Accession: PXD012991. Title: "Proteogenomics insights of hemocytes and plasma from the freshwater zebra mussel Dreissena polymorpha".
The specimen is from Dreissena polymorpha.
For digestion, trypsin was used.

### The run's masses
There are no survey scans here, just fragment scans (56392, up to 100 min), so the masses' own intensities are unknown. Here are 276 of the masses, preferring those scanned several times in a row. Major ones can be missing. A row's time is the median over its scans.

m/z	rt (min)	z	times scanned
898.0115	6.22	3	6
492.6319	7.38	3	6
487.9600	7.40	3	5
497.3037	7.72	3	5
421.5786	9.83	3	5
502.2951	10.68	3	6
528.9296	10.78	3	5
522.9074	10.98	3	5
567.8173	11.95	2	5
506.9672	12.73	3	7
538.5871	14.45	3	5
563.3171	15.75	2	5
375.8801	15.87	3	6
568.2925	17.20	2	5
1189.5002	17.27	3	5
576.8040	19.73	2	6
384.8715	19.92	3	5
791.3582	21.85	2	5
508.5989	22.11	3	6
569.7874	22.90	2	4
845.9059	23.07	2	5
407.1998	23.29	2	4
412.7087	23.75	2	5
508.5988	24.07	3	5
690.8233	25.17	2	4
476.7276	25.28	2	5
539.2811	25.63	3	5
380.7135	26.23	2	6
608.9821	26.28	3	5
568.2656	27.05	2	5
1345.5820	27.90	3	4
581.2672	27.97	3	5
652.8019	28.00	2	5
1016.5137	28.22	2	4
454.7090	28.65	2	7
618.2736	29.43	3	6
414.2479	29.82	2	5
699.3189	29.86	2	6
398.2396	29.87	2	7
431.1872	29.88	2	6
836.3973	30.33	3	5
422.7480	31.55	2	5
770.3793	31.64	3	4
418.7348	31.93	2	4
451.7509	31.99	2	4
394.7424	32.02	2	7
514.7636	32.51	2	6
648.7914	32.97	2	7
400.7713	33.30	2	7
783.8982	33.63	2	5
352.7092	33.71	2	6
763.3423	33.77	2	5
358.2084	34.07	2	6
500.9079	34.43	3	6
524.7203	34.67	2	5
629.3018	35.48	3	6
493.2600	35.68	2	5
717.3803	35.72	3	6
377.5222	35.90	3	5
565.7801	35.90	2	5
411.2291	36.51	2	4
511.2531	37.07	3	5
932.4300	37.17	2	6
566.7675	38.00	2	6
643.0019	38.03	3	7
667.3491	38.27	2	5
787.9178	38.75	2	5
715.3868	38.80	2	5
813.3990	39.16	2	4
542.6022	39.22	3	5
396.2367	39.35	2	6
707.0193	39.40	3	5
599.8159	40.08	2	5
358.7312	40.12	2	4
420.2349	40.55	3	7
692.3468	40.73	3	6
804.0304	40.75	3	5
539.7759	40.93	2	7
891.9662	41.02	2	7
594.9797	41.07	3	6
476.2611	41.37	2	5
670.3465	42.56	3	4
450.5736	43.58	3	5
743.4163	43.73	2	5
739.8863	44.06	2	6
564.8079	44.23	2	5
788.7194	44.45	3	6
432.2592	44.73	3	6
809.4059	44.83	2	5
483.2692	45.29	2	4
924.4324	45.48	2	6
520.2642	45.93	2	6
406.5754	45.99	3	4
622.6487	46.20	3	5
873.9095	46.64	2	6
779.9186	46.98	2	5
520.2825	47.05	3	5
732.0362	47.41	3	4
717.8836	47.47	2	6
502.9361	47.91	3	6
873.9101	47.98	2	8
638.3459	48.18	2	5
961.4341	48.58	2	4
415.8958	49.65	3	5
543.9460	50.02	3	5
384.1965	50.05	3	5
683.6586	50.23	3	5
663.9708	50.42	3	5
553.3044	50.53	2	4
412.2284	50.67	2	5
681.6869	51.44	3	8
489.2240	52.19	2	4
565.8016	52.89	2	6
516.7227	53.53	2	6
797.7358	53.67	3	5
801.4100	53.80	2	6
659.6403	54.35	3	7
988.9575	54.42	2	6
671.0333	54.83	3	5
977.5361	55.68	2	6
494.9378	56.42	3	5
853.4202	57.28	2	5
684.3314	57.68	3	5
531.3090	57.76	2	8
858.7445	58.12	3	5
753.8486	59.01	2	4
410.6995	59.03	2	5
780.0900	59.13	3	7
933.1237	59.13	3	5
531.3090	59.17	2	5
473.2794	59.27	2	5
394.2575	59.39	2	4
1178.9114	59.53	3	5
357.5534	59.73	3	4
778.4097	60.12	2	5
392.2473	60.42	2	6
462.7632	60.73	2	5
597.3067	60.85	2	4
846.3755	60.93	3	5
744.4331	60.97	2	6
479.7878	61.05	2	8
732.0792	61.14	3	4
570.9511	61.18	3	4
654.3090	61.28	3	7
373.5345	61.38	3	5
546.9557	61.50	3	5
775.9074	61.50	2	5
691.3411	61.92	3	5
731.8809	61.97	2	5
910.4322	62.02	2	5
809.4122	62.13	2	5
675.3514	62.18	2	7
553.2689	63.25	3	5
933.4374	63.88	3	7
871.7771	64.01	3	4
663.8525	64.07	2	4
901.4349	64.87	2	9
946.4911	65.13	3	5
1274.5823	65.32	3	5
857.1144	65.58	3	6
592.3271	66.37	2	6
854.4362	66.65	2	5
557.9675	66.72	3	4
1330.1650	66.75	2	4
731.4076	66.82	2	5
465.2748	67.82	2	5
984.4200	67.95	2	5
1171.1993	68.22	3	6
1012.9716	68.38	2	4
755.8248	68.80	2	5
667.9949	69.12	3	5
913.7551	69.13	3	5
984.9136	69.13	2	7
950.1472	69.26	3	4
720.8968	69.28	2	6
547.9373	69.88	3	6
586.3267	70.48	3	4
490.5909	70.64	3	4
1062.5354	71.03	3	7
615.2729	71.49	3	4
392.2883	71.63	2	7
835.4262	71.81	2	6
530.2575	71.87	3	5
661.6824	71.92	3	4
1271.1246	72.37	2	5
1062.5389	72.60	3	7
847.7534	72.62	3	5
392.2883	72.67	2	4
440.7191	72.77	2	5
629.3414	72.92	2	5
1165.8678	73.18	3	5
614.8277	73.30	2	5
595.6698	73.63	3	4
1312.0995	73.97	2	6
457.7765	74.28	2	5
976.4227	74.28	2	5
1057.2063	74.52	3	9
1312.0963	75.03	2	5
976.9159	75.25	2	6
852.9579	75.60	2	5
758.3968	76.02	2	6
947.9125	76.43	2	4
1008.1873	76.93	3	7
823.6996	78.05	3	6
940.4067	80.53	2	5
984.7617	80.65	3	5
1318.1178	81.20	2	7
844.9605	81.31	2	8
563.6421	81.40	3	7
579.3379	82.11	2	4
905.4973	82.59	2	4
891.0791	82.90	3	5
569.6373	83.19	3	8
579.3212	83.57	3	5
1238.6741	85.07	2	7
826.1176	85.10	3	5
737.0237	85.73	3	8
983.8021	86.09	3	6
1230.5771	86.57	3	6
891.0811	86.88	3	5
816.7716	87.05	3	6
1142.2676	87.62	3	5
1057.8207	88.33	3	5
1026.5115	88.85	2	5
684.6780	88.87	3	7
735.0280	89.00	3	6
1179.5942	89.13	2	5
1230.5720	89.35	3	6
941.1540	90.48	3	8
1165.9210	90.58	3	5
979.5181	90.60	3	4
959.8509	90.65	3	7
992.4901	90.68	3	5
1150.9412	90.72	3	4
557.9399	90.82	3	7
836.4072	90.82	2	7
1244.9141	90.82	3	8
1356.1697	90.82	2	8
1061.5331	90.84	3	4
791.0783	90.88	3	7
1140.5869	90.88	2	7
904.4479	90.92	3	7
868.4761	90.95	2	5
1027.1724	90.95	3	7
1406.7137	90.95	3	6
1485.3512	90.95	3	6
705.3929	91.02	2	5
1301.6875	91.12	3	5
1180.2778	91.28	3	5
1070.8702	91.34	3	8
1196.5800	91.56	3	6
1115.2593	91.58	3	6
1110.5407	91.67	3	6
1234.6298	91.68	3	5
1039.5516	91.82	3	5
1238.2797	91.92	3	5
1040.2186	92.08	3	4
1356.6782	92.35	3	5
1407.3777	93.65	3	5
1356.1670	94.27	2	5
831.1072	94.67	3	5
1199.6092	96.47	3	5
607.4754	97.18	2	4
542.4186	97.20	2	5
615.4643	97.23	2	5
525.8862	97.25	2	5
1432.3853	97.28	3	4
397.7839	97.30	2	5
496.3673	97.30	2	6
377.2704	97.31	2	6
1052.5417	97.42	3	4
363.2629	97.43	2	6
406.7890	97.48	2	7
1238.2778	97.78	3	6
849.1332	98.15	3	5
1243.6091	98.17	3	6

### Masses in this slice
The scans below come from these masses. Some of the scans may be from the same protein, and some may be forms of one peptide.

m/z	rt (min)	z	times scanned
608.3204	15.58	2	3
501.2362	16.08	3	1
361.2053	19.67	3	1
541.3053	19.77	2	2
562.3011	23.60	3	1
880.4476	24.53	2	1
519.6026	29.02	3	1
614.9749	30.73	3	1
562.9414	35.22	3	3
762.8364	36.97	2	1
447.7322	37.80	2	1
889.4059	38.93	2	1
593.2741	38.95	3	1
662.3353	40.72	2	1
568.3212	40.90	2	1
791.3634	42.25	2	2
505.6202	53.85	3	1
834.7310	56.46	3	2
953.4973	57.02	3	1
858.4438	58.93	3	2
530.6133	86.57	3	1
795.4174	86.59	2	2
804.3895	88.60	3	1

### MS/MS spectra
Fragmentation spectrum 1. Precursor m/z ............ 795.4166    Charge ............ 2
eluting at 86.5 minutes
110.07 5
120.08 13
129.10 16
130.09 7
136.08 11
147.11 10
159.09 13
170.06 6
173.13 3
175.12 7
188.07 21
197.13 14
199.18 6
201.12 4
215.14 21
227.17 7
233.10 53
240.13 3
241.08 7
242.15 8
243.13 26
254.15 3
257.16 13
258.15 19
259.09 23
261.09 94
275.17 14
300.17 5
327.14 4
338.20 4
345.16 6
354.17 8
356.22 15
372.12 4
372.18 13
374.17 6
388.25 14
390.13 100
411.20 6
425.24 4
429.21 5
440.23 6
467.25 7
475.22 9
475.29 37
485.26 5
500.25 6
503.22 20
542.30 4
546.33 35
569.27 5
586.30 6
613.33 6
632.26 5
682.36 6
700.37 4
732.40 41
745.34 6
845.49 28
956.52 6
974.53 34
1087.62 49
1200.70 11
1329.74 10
Explained peaks: 147.11 (y1 +K), 275.17 (y2 +Q), 388.25 (y3 +L), 475.29 (y4 +S), 546.33 (y5 +A), 732.40 (y6 +W), 845.49 (y7 +L), 974.53 (y8 +E), 1087.62 (y9 +L), 1200.70 (y10 +I), 1329.74 (y11 +E), 261.09 (b2 +ME), 390.13 (b3 +E), 503.22 (b4 +I), 745.34 (b6 +LE), 129.10 (y1-H2O), 130.09 (y1-NH3), 257.16 (y2-H2O), 258.15 (y2-NH3), 956.52 (y8-H2O), 372.12 (b3-H2O), 233.10 (a2), 475.22 (a4), 173.13 (int SL-CO), 199.18 (int IL-CO), 201.12 (int SL), 215.14 (int EI-CO), 227.17 (int IL), 241.08 (int EE-H2O), 242.15 (int LQ), 243.13 (int EI), 259.09 (int EE), 300.17 (int LW), 338.20 (int EIL-H2O), 345.16 (int WAS), 354.17 (int EEI-H2O), 356.22 (int EIL), 372.18 (int EEI), 411.20 (int ELW-H2O), 429.21 (int ELW), 485.26 (int EEIL), 500.25 (int ELWA), 542.30 (int LELW), 159.09 (imm. W)
Peptide: MEEILELWASLQK
Est. probability: 99%
Protein: SH3 domain-containing protein (DPMN_194384, A0A9D3XYY4)

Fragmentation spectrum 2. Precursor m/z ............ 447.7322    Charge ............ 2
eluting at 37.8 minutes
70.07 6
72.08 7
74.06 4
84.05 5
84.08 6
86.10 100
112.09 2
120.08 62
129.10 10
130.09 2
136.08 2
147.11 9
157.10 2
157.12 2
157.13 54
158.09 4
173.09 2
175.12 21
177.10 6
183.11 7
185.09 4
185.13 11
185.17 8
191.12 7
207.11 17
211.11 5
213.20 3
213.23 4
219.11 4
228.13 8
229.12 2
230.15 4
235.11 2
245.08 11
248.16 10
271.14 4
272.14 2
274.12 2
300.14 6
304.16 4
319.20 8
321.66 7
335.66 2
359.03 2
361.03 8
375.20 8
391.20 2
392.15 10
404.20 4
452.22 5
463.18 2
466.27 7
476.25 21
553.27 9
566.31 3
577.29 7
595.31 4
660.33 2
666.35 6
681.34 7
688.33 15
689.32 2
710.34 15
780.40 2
Explained peaks: 147.11 (y1 +K), 248.16 (y2 +T), 319.20 (y3 +A), 466.27 (y4 +F), 595.31 (y5 +E), 710.34 (y6 +D), 185.13 (b2 +AL), 129.10 (y1-H2O), 130.09 (y1-NH3), 230.15 (y2-H2O), 577.29 (y5-H2O), 157.13 (a2), 173.09 (int AT), 191.12 (int FA-CO), 219.11 (int FA), 229.12 (int LD), 245.08 (int DE), 392.15 (int DEF), 463.18 (int DEFA), 74.06 (imm. T), 84.05 (imm. E-H2O), 84.08 (imm. K-NH3), 86.10 (imm. L/I), 120.08 (imm. F)
Peptide: ALDEFATK
Est. probability: 99%
Protein: SH3 domain-containing protein (DPMN_194384, A0A9D3XYY4)
Apparently also in the isolation window: LNLTYNR, 2+, precursor 447.25. Ions: 175.12 (y1), 228.13 (b2), 452.22 (y3), 553.27 (y4), 666.35 (y5), 780.40 (y6)

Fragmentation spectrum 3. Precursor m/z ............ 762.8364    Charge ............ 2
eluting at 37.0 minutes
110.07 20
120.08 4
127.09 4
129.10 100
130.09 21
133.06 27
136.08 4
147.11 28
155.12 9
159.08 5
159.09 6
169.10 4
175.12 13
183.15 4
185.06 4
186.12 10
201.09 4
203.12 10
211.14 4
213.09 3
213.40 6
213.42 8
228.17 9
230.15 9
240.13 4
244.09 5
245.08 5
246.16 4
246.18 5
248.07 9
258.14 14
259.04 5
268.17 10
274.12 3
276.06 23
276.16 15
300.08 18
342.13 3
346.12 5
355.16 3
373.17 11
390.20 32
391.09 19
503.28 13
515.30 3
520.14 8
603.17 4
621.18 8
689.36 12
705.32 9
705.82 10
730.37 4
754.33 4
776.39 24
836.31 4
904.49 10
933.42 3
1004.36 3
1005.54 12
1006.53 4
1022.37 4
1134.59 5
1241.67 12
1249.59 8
Explained peaks: 147.11 (y1 +K), 276.16 (y2 +E), 390.20 (y3 +N), 503.28 (y4 +I), 689.36 (y5 +W), 776.39 (y6 +S), 904.49 (y7 +K), 1005.54 (y8 +T), 1134.59 (y9 +E), 1249.59 (y10 +D), 705.32 (y11^2+ +C(cam)), 276.06 (b2 +DC(cam)), 391.09 (b3 +D), 520.14 (b4 +E), 621.18 (b5 +T), 836.31 (b7 +KS), 1022.37 (b8 +W), 129.10 (y1-H2O), 130.09 (y1-NH3), 258.14 (y2-H2O), 373.17 (y3-NH3), 603.17 (b5-H2O), 1004.36 (b8-H2O), 248.07 (a2), 754.33 (p-NH3^2+), 230.15 (int TK), 244.09 (int NE), 245.08 (int DE), 274.12 (int SW), 346.12 (int DET), 515.30 (int KSWI), 159.09 (imm. W), 705.82 (y11^2+ 13C)
Peptide: DC(cam)DETKSWINEK
Est. probability: 99%
Protein: SH3 domain-containing protein (DPMN_194384, A0A9D3XYY4)

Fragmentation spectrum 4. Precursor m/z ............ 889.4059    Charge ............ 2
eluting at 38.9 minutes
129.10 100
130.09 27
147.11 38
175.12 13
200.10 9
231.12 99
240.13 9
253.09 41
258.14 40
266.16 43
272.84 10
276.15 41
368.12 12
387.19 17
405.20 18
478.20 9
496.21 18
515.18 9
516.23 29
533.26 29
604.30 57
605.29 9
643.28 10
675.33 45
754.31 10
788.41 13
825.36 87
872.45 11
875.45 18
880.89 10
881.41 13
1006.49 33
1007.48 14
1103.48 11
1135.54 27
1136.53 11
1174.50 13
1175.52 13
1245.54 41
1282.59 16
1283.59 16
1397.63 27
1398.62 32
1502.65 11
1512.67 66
Explained peaks: 147.11 (y1 +K), 276.15 (y2 +E), 405.20 (y3 +E), 533.26 (y4 +Q), 604.30 (y5 +A), 675.33 (y6 +A), 788.41 (y7 +L), 875.45 (y8 +S), 1006.49 (y9 +M), 1135.54 (y10 +E), 1282.59 (y11 +F), 1397.63 (y12 +D), 1512.67 (y13 +D), 825.36 (y14^2+ +H), 266.16 (b2 +KH), 496.21 (b4 +DD), 643.28 (b5 +F), 1103.48 (b9), 1174.50 (b10 +A), 1245.54 (b11 +A), 1502.65 (b13 +QE), 129.10 (y1-H2O), 130.09 (y1-NH3), 258.14 (y2-H2O), 387.19 (y3-H2O), 516.23 (y4-NH3), 478.20 (b4-H2O), 754.31 (b6-H2O), 880.89 (p-NH3^2+), 200.10 (int AQ), 253.09 (int HD), 368.12 (int HDD), 515.18 (int HDDF), 1283.59 (y11 13C), 1398.62 (y12 13C)
Peptide: KHDDFEMSLAAQEEK
Est. probability: 99%
Protein: SH3 domain-containing protein (DPMN_194384, A0A9D3XYY4)

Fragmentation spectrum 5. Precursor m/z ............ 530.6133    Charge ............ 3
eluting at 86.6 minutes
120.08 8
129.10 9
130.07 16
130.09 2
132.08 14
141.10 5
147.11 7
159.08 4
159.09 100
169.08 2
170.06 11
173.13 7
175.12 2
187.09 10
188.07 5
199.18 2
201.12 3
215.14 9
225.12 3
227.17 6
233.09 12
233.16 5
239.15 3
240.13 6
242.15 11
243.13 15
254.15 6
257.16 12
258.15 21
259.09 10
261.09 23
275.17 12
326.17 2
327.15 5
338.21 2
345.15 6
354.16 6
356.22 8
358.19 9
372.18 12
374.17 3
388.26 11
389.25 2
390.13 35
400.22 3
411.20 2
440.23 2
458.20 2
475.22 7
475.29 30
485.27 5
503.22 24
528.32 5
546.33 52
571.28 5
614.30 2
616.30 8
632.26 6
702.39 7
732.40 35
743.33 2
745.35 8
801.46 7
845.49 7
The same neutral mass as scan 1, at another charge and at about the same time. Recurring here: that scan's b6, y1, y2, y3, y4, y5, y6 and y7.
Explained peaks: 147.11 (y1 +K), 275.17 (y2 +Q), 388.26 (y3 +L), 475.29 (y4 +S), 546.33 (y5 +A), 732.40 (y6 +W), 845.49 (y7 +L), 261.09 (b2 +ME), 390.13 (b3 +E), 503.22 (b4 +I), 616.30 (b5 +L), 745.35 (b6 +E), 129.10 (y1-H2O), 130.09 (y1-NH3), 257.16 (y2-H2O), 258.15 (y2-NH3), 528.32 (y5-H2O), 358.19 (y6-NH3^2+), 233.09 (a2), 475.22 (a4), 173.13 (int SL-CO), 199.18 (int IL-CO), 201.12 (int SL), 215.14 (int EI-CO), 225.12 (int EI-H2O), 227.17 (int IL), 242.15 (int LQ), 243.13 (int EI), 259.09 (int EE), 327.15 (int WAS-H2O), 338.21 (int EIL-H2O), 345.15 (int WAS), 354.16 (int EEI-H2O), 356.22 (int EIL), 372.18 (int EEI), 400.22 (int ASLQ), 159.09 (imm. W)
Peptide: MEEILELWASLQK
Est. probability: 99%
Protein: SH3 domain-containing protein (DPMN_194384, A0A9D3XYY4)

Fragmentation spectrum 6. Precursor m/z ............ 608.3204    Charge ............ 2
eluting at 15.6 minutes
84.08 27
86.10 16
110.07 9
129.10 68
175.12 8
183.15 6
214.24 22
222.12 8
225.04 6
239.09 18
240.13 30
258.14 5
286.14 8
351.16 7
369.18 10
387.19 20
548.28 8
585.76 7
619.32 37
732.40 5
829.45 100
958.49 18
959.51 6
Explained peaks: 175.12 (y1 +R), 548.28 (y5), 619.32 (y6 +A), 732.40 (y7 +I), 829.45 (y8 +P), 958.49 (y9 +E), 258.14 (b2 +EK), 387.19 (b3 +E), 240.13 (b2-H2O), 369.18 (b3-H2O), 84.08 (imm. K-NH3), 86.10 (imm. L/I)
Peptide: EKEPIAASTNR
Est. probability: 99%
Protein: SH3 domain-containing protein (DPMN_194384, A0A9D3XYY4)

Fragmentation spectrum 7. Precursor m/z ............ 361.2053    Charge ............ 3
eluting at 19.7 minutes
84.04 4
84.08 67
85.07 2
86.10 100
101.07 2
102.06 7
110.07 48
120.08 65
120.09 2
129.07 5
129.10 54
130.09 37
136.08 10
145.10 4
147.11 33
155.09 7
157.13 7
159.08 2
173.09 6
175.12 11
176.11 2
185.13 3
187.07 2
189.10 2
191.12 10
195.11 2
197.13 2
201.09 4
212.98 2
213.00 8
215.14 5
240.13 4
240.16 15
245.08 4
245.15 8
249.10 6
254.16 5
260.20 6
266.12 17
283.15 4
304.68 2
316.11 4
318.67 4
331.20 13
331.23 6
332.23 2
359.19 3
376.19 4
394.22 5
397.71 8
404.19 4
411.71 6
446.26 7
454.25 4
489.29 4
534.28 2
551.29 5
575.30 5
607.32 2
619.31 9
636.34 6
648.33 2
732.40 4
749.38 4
Explained peaks: 147.11 (y1 +K), 260.20 (y2 +L), 331.23 (y3 +A), 446.26 (y4 +D), 575.30 (y5 +E), 266.12 (b2 +HQ), 394.22 (b3 +K), 254.16 (b4^2+ +L), 636.34 (b5 +E), 318.67 (b5^2+), 376.19 (b6^2+ +D), 411.71 (b7^2+ +A), 129.10 (y1-H2O), 130.09 (y1-NH3), 249.10 (b2-NH3), 189.10 (b3-NH3^2+), 489.29 (b4-H2O), 245.15 (b4-H2O^2+), 619.31 (b5-NH3), 157.13 (int AL-CO), 159.08 (int DA-CO), 185.13 (int AL), 187.07 (int DA), 245.08 (int ED), 316.11 (int EDA), 84.04 (imm. E-H2O), 84.08 (imm. K-NH3), 86.10 (imm. L/I), 101.07 (imm. Q), 102.06 (imm. E), 110.07 (imm. H)
Peptide: HQKLEDALK
Est. probability: 99%
Protein: SH3 domain-containing protein (DPMN_194384, A0A9D3XYY4)

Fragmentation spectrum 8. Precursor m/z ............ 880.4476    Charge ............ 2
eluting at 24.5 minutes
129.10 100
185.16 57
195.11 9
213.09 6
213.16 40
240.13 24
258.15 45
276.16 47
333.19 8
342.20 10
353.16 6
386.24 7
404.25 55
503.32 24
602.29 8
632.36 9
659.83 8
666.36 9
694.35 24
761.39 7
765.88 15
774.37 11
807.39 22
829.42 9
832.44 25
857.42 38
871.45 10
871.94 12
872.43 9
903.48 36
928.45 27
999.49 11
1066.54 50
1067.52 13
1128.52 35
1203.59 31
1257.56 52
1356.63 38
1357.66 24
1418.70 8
Explained peaks: 276.16 (y2 +EK), 404.25 (y3 +K), 503.32 (y4 +V), 632.36 (y5 +E), 761.39 (y6 +E), 832.44 (y7 +A), 903.48 (y8 +A), 1066.54 (y9 +Y), 1203.59 (y10 +H), 602.29 (y10^2+), 1418.70 (y12 +TN), 774.37 (y13^2+ +E), 213.16 (b2 +LV), 342.20 (b3 +E), 694.35 (b6 +TNH), 857.42 (b7 +Y), 928.45 (b8 +A), 999.49 (b9 +A), 1128.52 (b10 +E), 1257.56 (b11 +E), 1356.63 (b12 +V), 807.39 (b14^2+ +KE), 129.10 (y1-H2O), 258.15 (y2-H2O), 386.24 (y3-H2O), 185.16 (a2), 666.36 (a6), 829.42 (a7), 871.45 (p-H2O^2+), 871.94 (p-NH3^2+), 353.16 (int TNH)
Peptide: LVETNHYAAEEVKEK
Est. probability: 99%
Protein: SH3 domain-containing protein (DPMN_194384, A0A9D3XYY4)

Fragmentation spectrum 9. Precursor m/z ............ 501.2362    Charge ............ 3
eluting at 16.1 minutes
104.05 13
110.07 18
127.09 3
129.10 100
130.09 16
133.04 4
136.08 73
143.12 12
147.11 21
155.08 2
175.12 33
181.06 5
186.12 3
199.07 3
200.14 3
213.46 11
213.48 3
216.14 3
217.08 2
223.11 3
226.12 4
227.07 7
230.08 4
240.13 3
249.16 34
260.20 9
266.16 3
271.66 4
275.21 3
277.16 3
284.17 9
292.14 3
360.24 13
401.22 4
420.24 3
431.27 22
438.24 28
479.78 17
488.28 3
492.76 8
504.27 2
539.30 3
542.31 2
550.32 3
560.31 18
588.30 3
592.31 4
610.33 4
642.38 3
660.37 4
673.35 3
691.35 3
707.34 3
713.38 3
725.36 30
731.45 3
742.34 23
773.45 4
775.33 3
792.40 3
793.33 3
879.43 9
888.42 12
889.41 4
Explained peaks: 175.12 (y1 +R), 360.24 (y3 +GK), 431.27 (y4 +A), 216.14 (y4^2+), 560.31 (y5 +E), 691.35 (y6 +M), 792.40 (y7 +T), 879.43 (y8 +S), 504.27 (y9^2+ +K), 542.31 (y5-H2O), 271.66 (y5-H2O^2+), 673.35 (y6-H2O), 227.07 (b2-H2O), 793.33 (b7-H2O), 217.08 (a2), 104.05 (imm. M), 136.08 (imm. Y)
Peptide: EDSYKSTMEAGKR
Est. probability: 99%
Protein: SH3 domain-containing protein (DPMN_194384, A0A9D3XYY4)

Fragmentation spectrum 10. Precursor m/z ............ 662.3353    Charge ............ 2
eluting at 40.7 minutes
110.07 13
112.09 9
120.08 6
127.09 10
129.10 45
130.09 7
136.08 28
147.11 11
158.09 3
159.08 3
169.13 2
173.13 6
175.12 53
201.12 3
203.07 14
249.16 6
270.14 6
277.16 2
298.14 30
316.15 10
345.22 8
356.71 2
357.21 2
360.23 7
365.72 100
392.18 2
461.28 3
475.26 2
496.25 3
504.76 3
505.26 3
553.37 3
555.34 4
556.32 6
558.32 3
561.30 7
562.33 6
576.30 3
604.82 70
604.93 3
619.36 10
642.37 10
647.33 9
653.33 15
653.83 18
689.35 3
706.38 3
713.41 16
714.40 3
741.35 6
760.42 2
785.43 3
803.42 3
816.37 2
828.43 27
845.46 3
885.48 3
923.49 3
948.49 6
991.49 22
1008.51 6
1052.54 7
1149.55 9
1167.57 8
Explained peaks: 175.12 (y1 +R), 365.72 (y6^2+), 845.46 (y7 +D), 1008.51 (y8 +Y), 504.76 (y8^2+), 561.30 (y9^2+ +L), 604.82 (y10^2+ +S), 203.07 (b2 +DS), 316.15 (b3 +L), 1149.55 (b10), 158.09 (y1-NH3), 555.34 (y4-NH3), 642.37 (y5-NH3), 713.41 (y6-NH3), 356.71 (y6-H2O^2+), 357.21 (y6-NH3^2+), 828.43 (y7-NH3), 991.49 (y8-NH3), 496.25 (y8-NH3^2+), 298.14 (b3-H2O), 653.33 (p-H2O^2+), 653.83 (p-NH3^2+), 159.08 (int AS), 173.13 (int SL-CO), 201.12 (int SL), 249.16 (int LY-CO), 277.16 (int LY), 392.18 (int LYD), 112.09 (imm. R-NH3), 136.08 (imm. Y), 505.26 (y8^2+ 13C)
Peptide: DSLYDASQLRR
Est. probability: 99%
Protein: SH3 domain-containing protein (DPMN_194384, A0A9D3XYY4)

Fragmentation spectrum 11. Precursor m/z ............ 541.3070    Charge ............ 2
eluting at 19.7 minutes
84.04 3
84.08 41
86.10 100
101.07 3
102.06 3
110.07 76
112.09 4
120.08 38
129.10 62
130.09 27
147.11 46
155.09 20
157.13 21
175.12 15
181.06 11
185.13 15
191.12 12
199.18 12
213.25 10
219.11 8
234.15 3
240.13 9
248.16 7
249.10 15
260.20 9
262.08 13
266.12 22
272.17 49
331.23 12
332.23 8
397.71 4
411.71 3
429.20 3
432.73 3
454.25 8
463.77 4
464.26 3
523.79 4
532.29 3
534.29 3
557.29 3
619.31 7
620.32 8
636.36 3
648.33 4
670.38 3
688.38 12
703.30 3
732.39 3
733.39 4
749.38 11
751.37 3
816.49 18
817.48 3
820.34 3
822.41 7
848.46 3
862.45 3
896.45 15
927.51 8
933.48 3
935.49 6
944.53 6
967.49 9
Same neutral mass as scan 7, at another charge and at about the same time. Recurring here: that scan's b2, b7^2+, y1, y2 and y3.
Explained peaks: 147.11 (y1 +K), 260.20 (y2 +L), 331.23 (y3 +A), 688.38 (y6 +LED), 816.49 (y7 +K), 944.53 (y8 +Q), 266.12 (b2 +HQ), 751.37 (b6), 822.41 (b7 +A), 411.71 (b7^2+), 935.49 (b8 +L), 129.10 (y1-H2O), 130.09 (y1-NH3), 557.29 (y5-H2O), 670.38 (y6-H2O), 927.51 (y8-NH3), 463.77 (y8-H2O^2+), 464.26 (y8-NH3^2+), 249.10 (b2-NH3), 619.31 (b5-NH3), 532.29 (p-H2O^2+), 429.20 (int LEDA), 84.04 (imm. E-H2O), 84.08 (imm. K-NH3), 86.10 (imm. L/I), 101.07 (imm. Q), 102.06 (imm. E), 110.07 (imm. H)
Peptide: HQKLEDALK
Est. probability: 90%
Protein: SH3 domain-containing protein (DPMN_194384, A0A9D3XYY4)
Apparently also in the isolation window: IAFTNSDGKK, 2+, precursor 540.79. Ions: 185.13 (b2), 332.23 (y3), 534.29 (y5), 648.33 (y6), 749.38 (y7), 896.45 (y8), 967.49 (y9)

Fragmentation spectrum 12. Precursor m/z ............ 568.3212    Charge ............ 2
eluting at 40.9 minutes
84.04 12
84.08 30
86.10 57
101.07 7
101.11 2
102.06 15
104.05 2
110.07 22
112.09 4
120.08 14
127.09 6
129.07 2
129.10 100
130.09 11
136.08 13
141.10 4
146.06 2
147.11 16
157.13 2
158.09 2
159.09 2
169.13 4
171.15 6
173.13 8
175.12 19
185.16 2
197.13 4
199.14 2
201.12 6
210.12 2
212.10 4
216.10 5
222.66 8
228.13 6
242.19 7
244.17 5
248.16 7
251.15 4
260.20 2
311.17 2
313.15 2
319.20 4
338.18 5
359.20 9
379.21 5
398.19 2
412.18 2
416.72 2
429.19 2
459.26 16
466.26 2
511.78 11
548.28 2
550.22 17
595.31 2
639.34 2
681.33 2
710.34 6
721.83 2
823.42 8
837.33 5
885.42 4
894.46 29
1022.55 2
Against scan 2, the neutral mass is about 241.18 Da heavier. Shared peaks include that scan's y1, y2, y3, y4, y5 and y6.
Explained peaks: 147.11 (y1 +K), 248.16 (y2 +T), 319.20 (y3 +A), 466.26 (y4 +F), 595.31 (y5 +E), 710.34 (y6 +D), 823.42 (y7 +L), 894.46 (y8 +A), 1022.55 (y9 +K), 511.78 (y9^2+), 242.19 (b2 +IK), 129.10 (y1-H2O), 130.09 (y1-NH3), 84.04 (imm. E-H2O), 84.08 (imm. K-NH3), 86.10 (imm. L/I), 101.11 (imm. K), 102.06 (imm. E), 120.08 (imm. F)
Peptide: IKALDEFATK
Est. probability: 99%
Protein: SH3 domain-containing protein (DPMN_194384, A0A9D3XYY4)

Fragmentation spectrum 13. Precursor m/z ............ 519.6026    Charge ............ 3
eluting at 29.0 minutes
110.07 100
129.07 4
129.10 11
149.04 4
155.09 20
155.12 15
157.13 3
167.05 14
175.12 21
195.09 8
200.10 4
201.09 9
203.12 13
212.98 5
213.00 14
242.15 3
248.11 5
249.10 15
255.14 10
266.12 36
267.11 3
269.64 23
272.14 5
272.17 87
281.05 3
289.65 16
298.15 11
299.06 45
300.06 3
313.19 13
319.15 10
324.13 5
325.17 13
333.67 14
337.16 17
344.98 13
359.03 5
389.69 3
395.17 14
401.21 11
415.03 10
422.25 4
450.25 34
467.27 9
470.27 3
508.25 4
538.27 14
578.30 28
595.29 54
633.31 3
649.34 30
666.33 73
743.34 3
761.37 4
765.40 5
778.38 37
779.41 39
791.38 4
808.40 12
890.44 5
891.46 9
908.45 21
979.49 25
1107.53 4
Explained peaks: 175.12 (y1 +R), 272.17 (y2 +P), 401.21 (y3 +E), 538.27 (y4 +H), 269.64 (y4^2+), 595.29 (y5 +G), 298.15 (y5^2+), 666.33 (y6 +A), 333.67 (y6^2+), 779.41 (y7 +L), 908.45 (y8 +E), 979.49 (y9 +A), 266.12 (b2 +HQ), 337.16 (b3 +A), 450.25 (b4 +L), 578.30 (b5 +Q), 289.65 (b5^2+), 649.34 (b6 +A), 325.17 (b6^2+), 778.38 (b7 +E), 389.69 (b7^2+), 891.46 (b8 +L), 255.14 (y2-NH3), 890.44 (y8-H2O), 248.11 (b2-H2O), 249.10 (b2-NH3), 319.15 (b3-H2O), 422.25 (a4), 129.07 (int AG), 195.09 (int GH), 200.10 (int QA), 201.09 (int AE), 242.15 (int LQ), 267.11 (int HE), 313.19 (int QAL), 324.13 (int GHE), 395.17 (int AGHE), 110.07 (imm. H)
Peptide: HQALQAELAGHEPR
Est. probability: 99%
Protein: SH3 domain-containing protein (DPMN_194384, A0A9D3XYY4)

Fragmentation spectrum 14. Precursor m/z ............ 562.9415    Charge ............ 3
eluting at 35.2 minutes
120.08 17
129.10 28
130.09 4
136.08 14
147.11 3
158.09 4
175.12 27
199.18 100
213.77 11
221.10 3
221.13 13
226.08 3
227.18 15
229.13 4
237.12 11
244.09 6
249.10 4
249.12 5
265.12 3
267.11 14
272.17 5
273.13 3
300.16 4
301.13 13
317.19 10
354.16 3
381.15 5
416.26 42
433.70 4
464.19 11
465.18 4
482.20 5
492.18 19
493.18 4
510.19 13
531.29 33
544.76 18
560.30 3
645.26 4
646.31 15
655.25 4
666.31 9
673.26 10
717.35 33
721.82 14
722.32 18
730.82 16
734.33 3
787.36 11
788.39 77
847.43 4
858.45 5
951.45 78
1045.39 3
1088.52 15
Explained peaks: 175.12 (y1 +R), 317.19 (y3 +AA), 416.26 (y4 +V), 531.29 (y5 +D), 646.31 (y6 +D), 717.35 (y7 +A), 788.39 (y8 +A), 951.45 (y9 +Y), 1088.52 (y10 +H), 544.76 (y10^2+), 666.31 (y12^2+ +NE), 730.82 (y13^2+ +E), 787.36 (y14^2+ +I), 227.18 (b2 +LI), 158.09 (y1-NH3), 229.13 (y2-NH3), 300.16 (y3-NH3), 721.82 (y13-H2O^2+), 722.32 (y13-NH3^2+), 199.18 (a2), 226.08 (int EN-H2O), 244.09 (int EN), 249.10 (int EH-H2O), 267.11 (int EH), 273.13 (int HY-CO), 301.13 (int HY), 381.15 (int NEH), 510.19 (int ENEH), 136.08 (imm. Y)
Peptide: LIENEHYAADDVAAR
Est. probability: 99%
Protein: SH3 domain-containing protein (DPMN_194384, A0A9D3XYY4)

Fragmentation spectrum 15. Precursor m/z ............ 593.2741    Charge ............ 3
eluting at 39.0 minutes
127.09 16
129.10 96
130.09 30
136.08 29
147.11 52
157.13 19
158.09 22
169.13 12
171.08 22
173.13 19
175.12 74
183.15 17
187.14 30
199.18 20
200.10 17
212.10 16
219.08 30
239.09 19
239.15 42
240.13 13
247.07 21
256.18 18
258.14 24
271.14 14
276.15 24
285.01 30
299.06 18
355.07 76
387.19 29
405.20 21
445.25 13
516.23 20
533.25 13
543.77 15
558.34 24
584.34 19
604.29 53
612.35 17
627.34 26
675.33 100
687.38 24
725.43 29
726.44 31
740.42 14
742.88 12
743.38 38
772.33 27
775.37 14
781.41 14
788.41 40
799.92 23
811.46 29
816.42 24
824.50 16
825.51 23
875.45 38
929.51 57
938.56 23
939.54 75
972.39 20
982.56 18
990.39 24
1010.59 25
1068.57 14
Same neutral mass as scan 4, in a different charge state and at about the same time. The peaks in common include that scan's y1, y2, y3, y4, y5, y6, y7 and y8.
Explained peaks: 147.11 (y1 +K), 276.15 (y2 +E), 405.20 (y3 +E), 533.25 (y4 +Q), 604.29 (y5 +A), 675.33 (y6 +A), 788.41 (y7 +L), 875.45 (y8 +S), 772.33 (b6), 990.39 (b8 +MS), 129.10 (y1-H2O), 130.09 (y1-NH3), 258.14 (y2-H2O), 387.19 (y3-H2O), 516.23 (y4-NH3), 972.39 (b8-H2O), 271.14 (int AAQ)
Peptide: KHDDFEMSLAAQEEK
Est. probability: 99%
Protein: SH3 domain-containing protein (DPMN_194384, A0A9D3XYY4)

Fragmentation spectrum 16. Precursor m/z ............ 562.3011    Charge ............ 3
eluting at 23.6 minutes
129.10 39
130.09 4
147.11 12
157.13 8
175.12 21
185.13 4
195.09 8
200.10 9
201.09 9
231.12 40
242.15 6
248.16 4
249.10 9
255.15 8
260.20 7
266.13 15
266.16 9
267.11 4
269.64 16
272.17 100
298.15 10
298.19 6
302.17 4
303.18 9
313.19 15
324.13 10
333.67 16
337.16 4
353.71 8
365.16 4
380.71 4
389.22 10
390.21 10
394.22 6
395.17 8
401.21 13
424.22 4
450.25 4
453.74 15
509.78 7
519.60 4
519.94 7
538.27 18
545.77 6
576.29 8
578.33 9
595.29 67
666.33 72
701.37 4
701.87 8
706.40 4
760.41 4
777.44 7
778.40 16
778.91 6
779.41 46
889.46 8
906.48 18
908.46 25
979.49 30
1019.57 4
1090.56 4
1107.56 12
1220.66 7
Relative to scan 13, the neutral mass is about 128.10 Da heavier. Shared peaks include that scan's y4^2+, y5, y5^2+, y6, y6^2+, y7, y8 and y9. Shifted by that mass, divided by the ion's charge: that scan's b2 to 394.22 (b3 here), b5 to 706.40 (b6 here), b5^2+ to 353.71 (b6^2+ here), b6 to 777.44 (b7 here), b6^2+ to 389.22 (b7^2+ here).
Explained peaks: 175.12 (y1 +R), 272.17 (y2 +P), 401.21 (y3 +E), 538.27 (y4 +H), 269.64 (y4^2+), 595.29 (y5 +G), 298.15 (y5^2+), 666.33 (y6 +A), 333.67 (y6^2+), 779.41 (y7 +L), 390.21 (y7^2+), 908.46 (y8 +E), 979.49 (y9 +A), 1107.56 (y10 +Q), 1220.66 (y11 +L), 778.91 (y14^2+ +HQA), 519.60 (y14^3+), 266.16 (b2 +KH), 394.22 (b3 +Q), 706.40 (b6 +ALQ), 353.71 (b6^2+), 777.44 (b7 +A), 389.22 (b7^2+), 906.48 (b8 +E), 453.74 (b8^2+), 1019.57 (b9 +L), 255.15 (y2-NH3), 545.77 (y10-NH3^2+), 701.37 (y13-H2O^2+), 701.87 (y13-NH3^2+), 760.41 (b7-NH3), 380.71 (b7-NH3^2+), 889.46 (b8-NH3), 157.13 (int AL-CO), 185.13 (int AL), 195.09 (int GH), 200.10 (int QA), 201.09 (int AE), 242.15 (int LQ), 249.10 (int HE-H2O), 266.13 (int HQ), 267.11 (int HE), 313.19 (int QAL), 324.13 (int GHE), 337.16 (int HQA), 395.17 (int AGHE), 450.25 (int HQAL), 519.94 (y14^3+ 13C)
Peptide: KHQALQAELAGHEPR
Est. probability: 99%
Protein: SH3 domain-containing protein (DPMN_194384, A0A9D3XYY4)

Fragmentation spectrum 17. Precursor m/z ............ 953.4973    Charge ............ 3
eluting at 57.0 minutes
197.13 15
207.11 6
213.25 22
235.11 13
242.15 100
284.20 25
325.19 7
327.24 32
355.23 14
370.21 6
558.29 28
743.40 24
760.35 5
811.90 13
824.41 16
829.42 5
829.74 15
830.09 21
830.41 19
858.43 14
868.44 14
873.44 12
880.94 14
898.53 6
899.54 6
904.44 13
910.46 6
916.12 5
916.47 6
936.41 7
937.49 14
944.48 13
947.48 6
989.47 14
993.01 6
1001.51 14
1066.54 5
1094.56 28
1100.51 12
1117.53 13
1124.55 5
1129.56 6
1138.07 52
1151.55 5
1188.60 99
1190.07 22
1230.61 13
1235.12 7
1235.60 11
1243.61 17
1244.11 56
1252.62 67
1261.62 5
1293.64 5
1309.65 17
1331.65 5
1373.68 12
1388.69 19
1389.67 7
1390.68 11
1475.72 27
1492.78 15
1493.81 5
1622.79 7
Explained peaks: 1124.55 (y9), 1261.62 (y10 +H), 1390.68 (y11 +E), 760.35 (y12^2+ +E), 824.41 (y13^2+ +K), 880.94 (y14^2+ +L), 937.49 (y15^2+ +L), 1001.51 (y16^2+ +Q), 1094.56 (y18^2+ +GE), 1138.07 (y19^2+ +S), 1188.60 (y20^2+ +T), 1252.62 (y21^2+ +Q), 242.15 (b3 +IGA), 355.23 (b4 +I), 873.44 (y7-NH3), 944.48 (y8-NH3), 1243.61 (y10-H2O), 993.01 (y16-NH3^2+), 1129.56 (y19-NH3^2+), 1244.11 (y21-NH3^2+), 327.24 (a4), 947.48 (p-H2O^3+), 207.11 (int YA-CO), 235.11 (int YA), 370.21 (int GAIQ)
Peptide: IGAIQTSGEQLLKEEHYASETIRER
Est. probability: 99%
Protein: SH3 domain-containing protein (DPMN_194384, A0A9D3XYY4)
Apparently also in the isolation window: VALFSGTLQMDGKGPQEK, 2+, precursor 953.50. Ions: 284.20 (b3), 558.29 (y5), 743.40 (y7), 858.43 (y8), 989.47 (y9), 1117.53 (y10), 1230.61 (y11), 1388.69 (y13), 1475.72 (y14)

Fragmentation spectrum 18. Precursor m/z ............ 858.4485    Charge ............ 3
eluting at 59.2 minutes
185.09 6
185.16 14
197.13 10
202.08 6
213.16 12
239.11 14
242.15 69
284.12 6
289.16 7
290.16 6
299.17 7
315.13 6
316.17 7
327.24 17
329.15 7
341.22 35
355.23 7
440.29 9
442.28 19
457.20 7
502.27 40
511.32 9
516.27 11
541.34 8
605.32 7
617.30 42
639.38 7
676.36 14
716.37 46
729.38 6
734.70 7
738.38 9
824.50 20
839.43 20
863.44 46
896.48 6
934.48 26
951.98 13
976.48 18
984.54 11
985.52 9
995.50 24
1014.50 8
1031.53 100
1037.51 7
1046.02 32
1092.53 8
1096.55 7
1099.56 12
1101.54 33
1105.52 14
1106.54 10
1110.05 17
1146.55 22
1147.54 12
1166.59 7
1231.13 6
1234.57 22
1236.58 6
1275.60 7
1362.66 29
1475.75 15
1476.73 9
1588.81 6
Against scan 17, the neutral mass is about 285.15 Da lighter. The peaks in common include that scan's b3 and b4. Moved by the same mass, divided by the ion's charge: scan 17's y9 to 839.43 (y7 here), y10 to 976.48 (y8 here), y11 to 1105.52 (y9 here), y14^2+ to 738.38 (y12^2+ here), y18^2+ to 951.98 (y16^2+ here).
Explained peaks: 605.32 (y5), 676.36 (y6 +A), 839.43 (y7 +Y), 976.48 (y8 +H), 1105.52 (y9 +E), 1234.57 (y10 +E), 1362.66 (y11 +K), 1475.75 (y12 +L), 738.38 (y12^2+), 1588.81 (y13 +L), 951.98 (y16^2+ +GEQ), 995.50 (y17^2+ +S), 1046.02 (y18^2+ +T), 1110.05 (y19^2+ +Q), 1166.59 (y20^2+ +I), 242.15 (b3 +IGA), 355.23 (b4 +I), 729.38 (y12-H2O^2+), 1037.51 (y18-NH3^2+), 1101.54 (y19-NH3^2+), 327.24 (a4), 315.13 (int GEQ)
Peptide: IGAIQTSGEQLLKEEHYASETIR
Est. probability: 99%
Protein: SH3 domain-containing protein (DPMN_194384, A0A9D3XYY4)
Apparently also in the isolation window: VLQVAQQEAENSEDPAFVDNVNR, 3+, precursor 858.08. Ions: 213.16 (b2), 289.16 (y2), 341.22 (b3), 440.29 (b4), 502.27 (y4), 511.32 (b5), 617.30 (y5), 639.38 (b6), 716.37 (y6), 863.44 (y7), 896.48 (b8), 934.48 (y8), 1031.53 (y9), 1096.55 (b10), 1146.55 (y10), 1275.60 (y11)

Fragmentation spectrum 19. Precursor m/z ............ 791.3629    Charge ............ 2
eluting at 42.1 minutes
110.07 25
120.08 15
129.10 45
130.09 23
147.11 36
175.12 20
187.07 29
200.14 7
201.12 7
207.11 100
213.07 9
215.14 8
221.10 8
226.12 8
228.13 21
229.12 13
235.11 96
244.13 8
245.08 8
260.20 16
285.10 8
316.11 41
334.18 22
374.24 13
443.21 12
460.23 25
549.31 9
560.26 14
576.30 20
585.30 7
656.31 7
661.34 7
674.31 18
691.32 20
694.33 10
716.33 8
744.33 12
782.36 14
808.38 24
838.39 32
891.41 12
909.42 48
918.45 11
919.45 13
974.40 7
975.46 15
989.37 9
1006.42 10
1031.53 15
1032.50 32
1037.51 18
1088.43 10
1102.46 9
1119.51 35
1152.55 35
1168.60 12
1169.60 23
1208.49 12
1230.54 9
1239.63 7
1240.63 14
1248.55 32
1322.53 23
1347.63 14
Explained peaks: 147.11 (y1 +K), 260.20 (y2 +I), 374.24 (y3 +N), 576.30 (y5 +SD), 691.32 (y6 +D), 838.39 (y7 +F), 975.46 (y8 +H), 1119.51 (y10 +SG), 560.26 (y10^2+), 1248.55 (y11 +E), 1347.63 (y12 +V), 674.31 (y12^2+), 235.11 (b2 +SF), 334.18 (b3 +V), 744.33 (b7), 1006.42 (b9 +FD), 1208.49 (b11 +SD), 1322.53 (b12 +N), 129.10 (y1-H2O), 130.09 (y1-NH3), 1230.54 (y11-H2O), 207.11 (a2), 716.33 (a7), 782.36 (p-H2O^2+), 201.12 (int VE-CO), 229.12 (int VE), 110.07 (imm. H), 120.08 (imm. F)
Peptide: SFVESGHFDSDNIK
Est. probability: 99%
Protein: SH3 domain-containing protein (DPMN_194384, A0A9D3XYY4)
Apparently also in the isolation window: AGVLAHLEEERDLK, 2+, precursor 790.43. Ions: 228.13 (b3), 549.31 (b6), 918.45 (y7), 1031.53 (y8), 1168.60 (y9), 1239.63 (y10)

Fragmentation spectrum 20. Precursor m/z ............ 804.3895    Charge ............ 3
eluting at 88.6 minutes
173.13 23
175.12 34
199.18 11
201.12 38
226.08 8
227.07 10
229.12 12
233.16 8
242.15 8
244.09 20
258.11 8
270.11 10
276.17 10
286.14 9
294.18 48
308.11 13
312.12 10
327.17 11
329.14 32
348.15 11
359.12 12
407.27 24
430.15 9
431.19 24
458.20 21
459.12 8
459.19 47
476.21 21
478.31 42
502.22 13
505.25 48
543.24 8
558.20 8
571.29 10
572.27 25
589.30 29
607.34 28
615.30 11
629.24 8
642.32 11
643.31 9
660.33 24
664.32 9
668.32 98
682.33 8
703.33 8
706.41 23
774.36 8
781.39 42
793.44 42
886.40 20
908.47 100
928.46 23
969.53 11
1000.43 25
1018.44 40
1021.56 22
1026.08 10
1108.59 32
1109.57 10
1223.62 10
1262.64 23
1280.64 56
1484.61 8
Explained peaks: 294.18 (y2 +FK), 407.27 (y3 +L), 478.31 (y4 +A), 607.34 (y5 +E), 706.41 (y6 +V), 793.44 (y7 +S), 908.47 (y8 +D), 1021.56 (y9 +L), 1108.59 (y10 +S), 1223.62 (y11 +D), 1280.64 (y12 +G), 258.11 (b2 +QE), 329.14 (b3 +A), 476.21 (b4 +F), 589.30 (b5 +L), 660.33 (b6 +A), 1018.44 (b9 +NED), 276.17 (y2-H2O), 1262.64 (y12-H2O), 312.12 (b3-NH3), 458.20 (b4-H2O), 459.19 (b4-NH3), 571.29 (b5-H2O), 572.27 (b5-NH3), 642.32 (b6-H2O), 643.31 (b6-NH3), 886.40 (b8-NH3), 1000.43 (b9-H2O), 173.13 (int SL-CO), 201.12 (int SL), 226.08 (int NE-H2O), 229.12 (int DL), 244.09 (int NE), 348.15 (int EAF), 359.12 (int NED)
Peptide: QEAFLANEDLGDSLDSVEALFK
Est. probability: 99%
Protein: SH3 domain-containing protein (DPMN_194384, A0A9D3XYY4)

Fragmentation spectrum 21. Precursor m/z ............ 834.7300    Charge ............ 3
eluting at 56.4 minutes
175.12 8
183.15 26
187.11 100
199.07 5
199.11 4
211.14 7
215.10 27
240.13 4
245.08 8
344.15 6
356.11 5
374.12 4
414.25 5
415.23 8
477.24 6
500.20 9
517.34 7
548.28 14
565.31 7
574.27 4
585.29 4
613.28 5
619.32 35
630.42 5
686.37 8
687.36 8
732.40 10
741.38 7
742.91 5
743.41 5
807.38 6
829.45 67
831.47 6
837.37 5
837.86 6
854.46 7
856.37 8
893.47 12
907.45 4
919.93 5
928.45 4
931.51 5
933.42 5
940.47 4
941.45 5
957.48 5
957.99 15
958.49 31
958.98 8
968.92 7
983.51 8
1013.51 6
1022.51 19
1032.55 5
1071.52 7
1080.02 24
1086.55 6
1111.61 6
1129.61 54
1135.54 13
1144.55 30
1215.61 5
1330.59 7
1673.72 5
Relative to scan 6, the neutral mass is about 1286.54 Da heavier. Recurring here: that scan's y1, y5, y6, y7, y8 and y9. Shifted by that mass: that scan's b3 to 1673.72 (b13 here).
Explained peaks: 175.12 (y1 +R), 477.24 (y4 +STN), 548.28 (y5 +A), 619.32 (y6 +A), 732.40 (y7 +I), 829.45 (y8 +P), 415.23 (y8^2+), 958.49 (y9 +E), 686.37 (y12^2+ +REK), 742.91 (y13^2+ +I), 893.47 (y15^2+ +DW), 957.99 (y16^2+ +E), 1022.51 (y17^2+ +E), 1080.02 (y18^2+ +D), 1144.55 (y19^2+ +E), 215.10 (b2 +DV), 344.15 (b3 +E), 1673.72 (b13), 837.37 (b13^2+), 1013.51 (y17-H2O^2+), 1071.52 (y18-NH3^2+), 1135.54 (y19-H2O^2+), 933.42 (b15-H2O^2+), 187.11 (a2), 183.15 (int PI-CO), 211.14 (int PI), 245.08 (int ED), 356.11 (int EDE-H2O), 374.12 (int EDE), 414.25 (int REK), 743.41 (y13^2+ 13C), 837.86 (b13^2+ 13C)
Peptide: DVEDEEDWIREKEPIAASTNR
Est. probability: 99%
Protein: SH3 domain-containing protein (DPMN_194384, A0A9D3XYY4)

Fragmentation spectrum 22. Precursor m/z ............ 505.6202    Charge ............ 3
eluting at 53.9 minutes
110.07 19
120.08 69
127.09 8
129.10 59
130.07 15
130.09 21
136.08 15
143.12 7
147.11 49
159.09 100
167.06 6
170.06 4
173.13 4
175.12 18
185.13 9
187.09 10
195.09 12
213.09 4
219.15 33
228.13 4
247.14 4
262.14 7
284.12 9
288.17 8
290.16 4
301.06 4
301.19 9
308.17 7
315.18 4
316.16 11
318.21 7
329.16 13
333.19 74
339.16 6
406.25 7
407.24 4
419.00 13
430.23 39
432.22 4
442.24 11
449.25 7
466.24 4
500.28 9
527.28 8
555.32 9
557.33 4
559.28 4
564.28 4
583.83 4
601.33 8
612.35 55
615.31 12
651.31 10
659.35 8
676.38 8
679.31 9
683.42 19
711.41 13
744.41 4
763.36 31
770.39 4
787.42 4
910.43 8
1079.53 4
Explained peaks: 147.11 (y1 +K), 318.21 (y2 +K(carb)), 449.25 (y3 +M), 676.38 (y5 +NL), 329.16 (b3 +GRD), 442.24 (b4 +L), 555.32 (b5 +I), 612.35 (b6 +G), 711.41 (b7 +V), 129.10 (y1-H2O), 130.09 (y1-NH3), 301.19 (y2-NH3), 432.22 (y3-NH3), 659.35 (y5-NH3), 787.42 (y6-NH3), 683.42 (a7)
Peptide: GRDLIGVQNLMK(carb)K
Est. probability: 90%
Protein: SH3 domain-containing protein (DPMN_194384, A0A9D3XYY4)

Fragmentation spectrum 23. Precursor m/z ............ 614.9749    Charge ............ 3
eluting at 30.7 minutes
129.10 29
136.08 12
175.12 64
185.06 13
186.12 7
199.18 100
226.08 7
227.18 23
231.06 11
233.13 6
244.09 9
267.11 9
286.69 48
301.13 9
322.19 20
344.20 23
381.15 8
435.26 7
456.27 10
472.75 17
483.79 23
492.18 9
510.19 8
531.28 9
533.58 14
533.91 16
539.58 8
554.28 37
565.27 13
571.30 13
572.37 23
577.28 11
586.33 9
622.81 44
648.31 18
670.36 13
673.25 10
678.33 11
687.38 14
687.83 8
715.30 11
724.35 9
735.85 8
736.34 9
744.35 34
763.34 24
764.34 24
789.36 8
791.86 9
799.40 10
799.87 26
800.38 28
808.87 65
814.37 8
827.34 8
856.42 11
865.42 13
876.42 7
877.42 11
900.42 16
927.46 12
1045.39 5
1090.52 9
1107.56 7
Compared with scan 14, the neutral mass is about 156.10 Da heavier. The peaks in common include scan 14's b2 and y1. Shifted by that mass, divided by the ion's charge: that scan's y4 to 572.37 (y5 here), y9 to 1107.56 (y10 here), y10^2+ to 622.81 (y11^2+ here), y12^2+ to 744.35 (y13^2+ here), y13^2+ to 808.87 (y14^2+ here).
Explained peaks: 175.12 (y1 +R), 572.37 (y5), 286.69 (y5^2+), 344.20 (y6^2+ +D), 472.75 (y9^2+ +AAD), 1107.56 (y10 +Y), 554.28 (y10^2+), 622.81 (y11^2+ +H), 744.35 (y13^2+ +NE), 808.87 (y14^2+ +E), 539.58 (y14^3+), 865.42 (y15^2+ +I), 577.28 (y15^3+), 227.18 (b2 +LI), 456.27 (y4-NH3), 670.36 (y6-NH3), 856.42 (y8-NH3), 927.46 (y9-NH3), 1090.52 (y10-NH3), 678.33 (y12-H2O^2+), 735.85 (y13-NH3^2+), 799.87 (y14-H2O^2+), 199.18 (a2), 226.08 (int EN-H2O), 231.06 (int DD), 244.09 (int EN), 267.11 (int EH), 301.13 (int HY), 381.15 (int NEH), 510.19 (int ENEH), 136.08 (imm. Y), 736.34 (y13-NH3^2+ 13C), 800.38 (y14-H2O^2+ 13C)
Peptide: LIENEHYAADDVAARR
Est. probability: 99%
Protein: SH3 domain-containing protein (DPMN_194384, A0A9D3XYY4)

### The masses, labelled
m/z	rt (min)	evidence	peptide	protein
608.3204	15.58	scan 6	EKEPIAASTNR	SH3 domain-containing protein (A0A9D3XYY4)
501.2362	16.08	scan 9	EDSYKSTMEAGKR	SH3 domain-containing protein (A0A9D3XYY4)
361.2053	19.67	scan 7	HQKLEDALK	SH3 domain-containing protein (A0A9D3XYY4)
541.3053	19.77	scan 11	HQKLEDALK	SH3 domain-containing protein (A0A9D3XYY4)
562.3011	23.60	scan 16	KHQALQAELAGHEPR	SH3 domain-containing protein (A0A9D3XYY4)
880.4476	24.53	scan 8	LVETNHYAAEEVKEK	SH3 domain-containing protein (A0A9D3XYY4)
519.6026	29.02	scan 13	HQALQAELAGHEPR	SH3 domain-containing protein (A0A9D3XYY4)
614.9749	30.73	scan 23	LIENEHYAADDVAARR	SH3 domain-containing protein (A0A9D3XYY4)
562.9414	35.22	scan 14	LIENEHYAADDVAAR	SH3 domain-containing protein (A0A9D3XYY4)
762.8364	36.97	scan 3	DC(cam)DETKSWINEK	SH3 domain-containing protein (A0A9D3XYY4)
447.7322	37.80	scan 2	ALDEFATK	SH3 domain-containing protein (A0A9D3XYY4)
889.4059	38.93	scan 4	KHDDFEMSLAAQEEK	SH3 domain-containing protein (A0A9D3XYY4)
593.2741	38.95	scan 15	KHDDFEMSLAAQEEK	SH3 domain-containing protein (A0A9D3XYY4)
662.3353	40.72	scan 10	DSLYDASQLRR	SH3 domain-containing protein (A0A9D3XYY4)
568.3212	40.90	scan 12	IKALDEFATK	SH3 domain-containing protein (A0A9D3XYY4)
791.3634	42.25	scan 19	SFVESGHFDSDNIK	SH3 domain-containing protein (A0A9D3XYY4)
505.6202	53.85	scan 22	GRDLIGVQNLMK(carb)K	SH3 domain-containing protein (A0A9D3XYY4)
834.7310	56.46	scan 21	DVEDEEDWIREKEPIAASTNR	SH3 domain-containing protein (A0A9D3XYY4)
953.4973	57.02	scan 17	IGAIQTSGEQLLKEEHYASETIRER	SH3 domain-containing protein (A0A9D3XYY4)
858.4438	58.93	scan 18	IGAIQTSGEQLLKEEHYASETIR	SH3 domain-containing protein (A0A9D3XYY4)
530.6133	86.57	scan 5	MEEILELWASLQK	SH3 domain-containing protein (A0A9D3XYY4)
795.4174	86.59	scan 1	MEEILELWASLQK	SH3 domain-containing protein (A0A9D3XYY4)
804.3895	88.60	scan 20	QEAFLANEDLGDSLDSVEALFK	SH3 domain-containing protein (A0A9D3XYY4)

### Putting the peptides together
- Scans 1, 2, 3, 4, 5, 6, 7, 8, 9, 10, 11, 12, 13, 14, 15, 16, 17, 18, 19, 20, 21, 22 and 23: 20 peptides of SH3 domain-containing protein (DPMN_194384, A0A9D3XYY4). These scans cover residues 17-44, 89-151, 159-169, 184-195, 231-268, 354-367, 388-396 and 403-450 of its 1925 residues.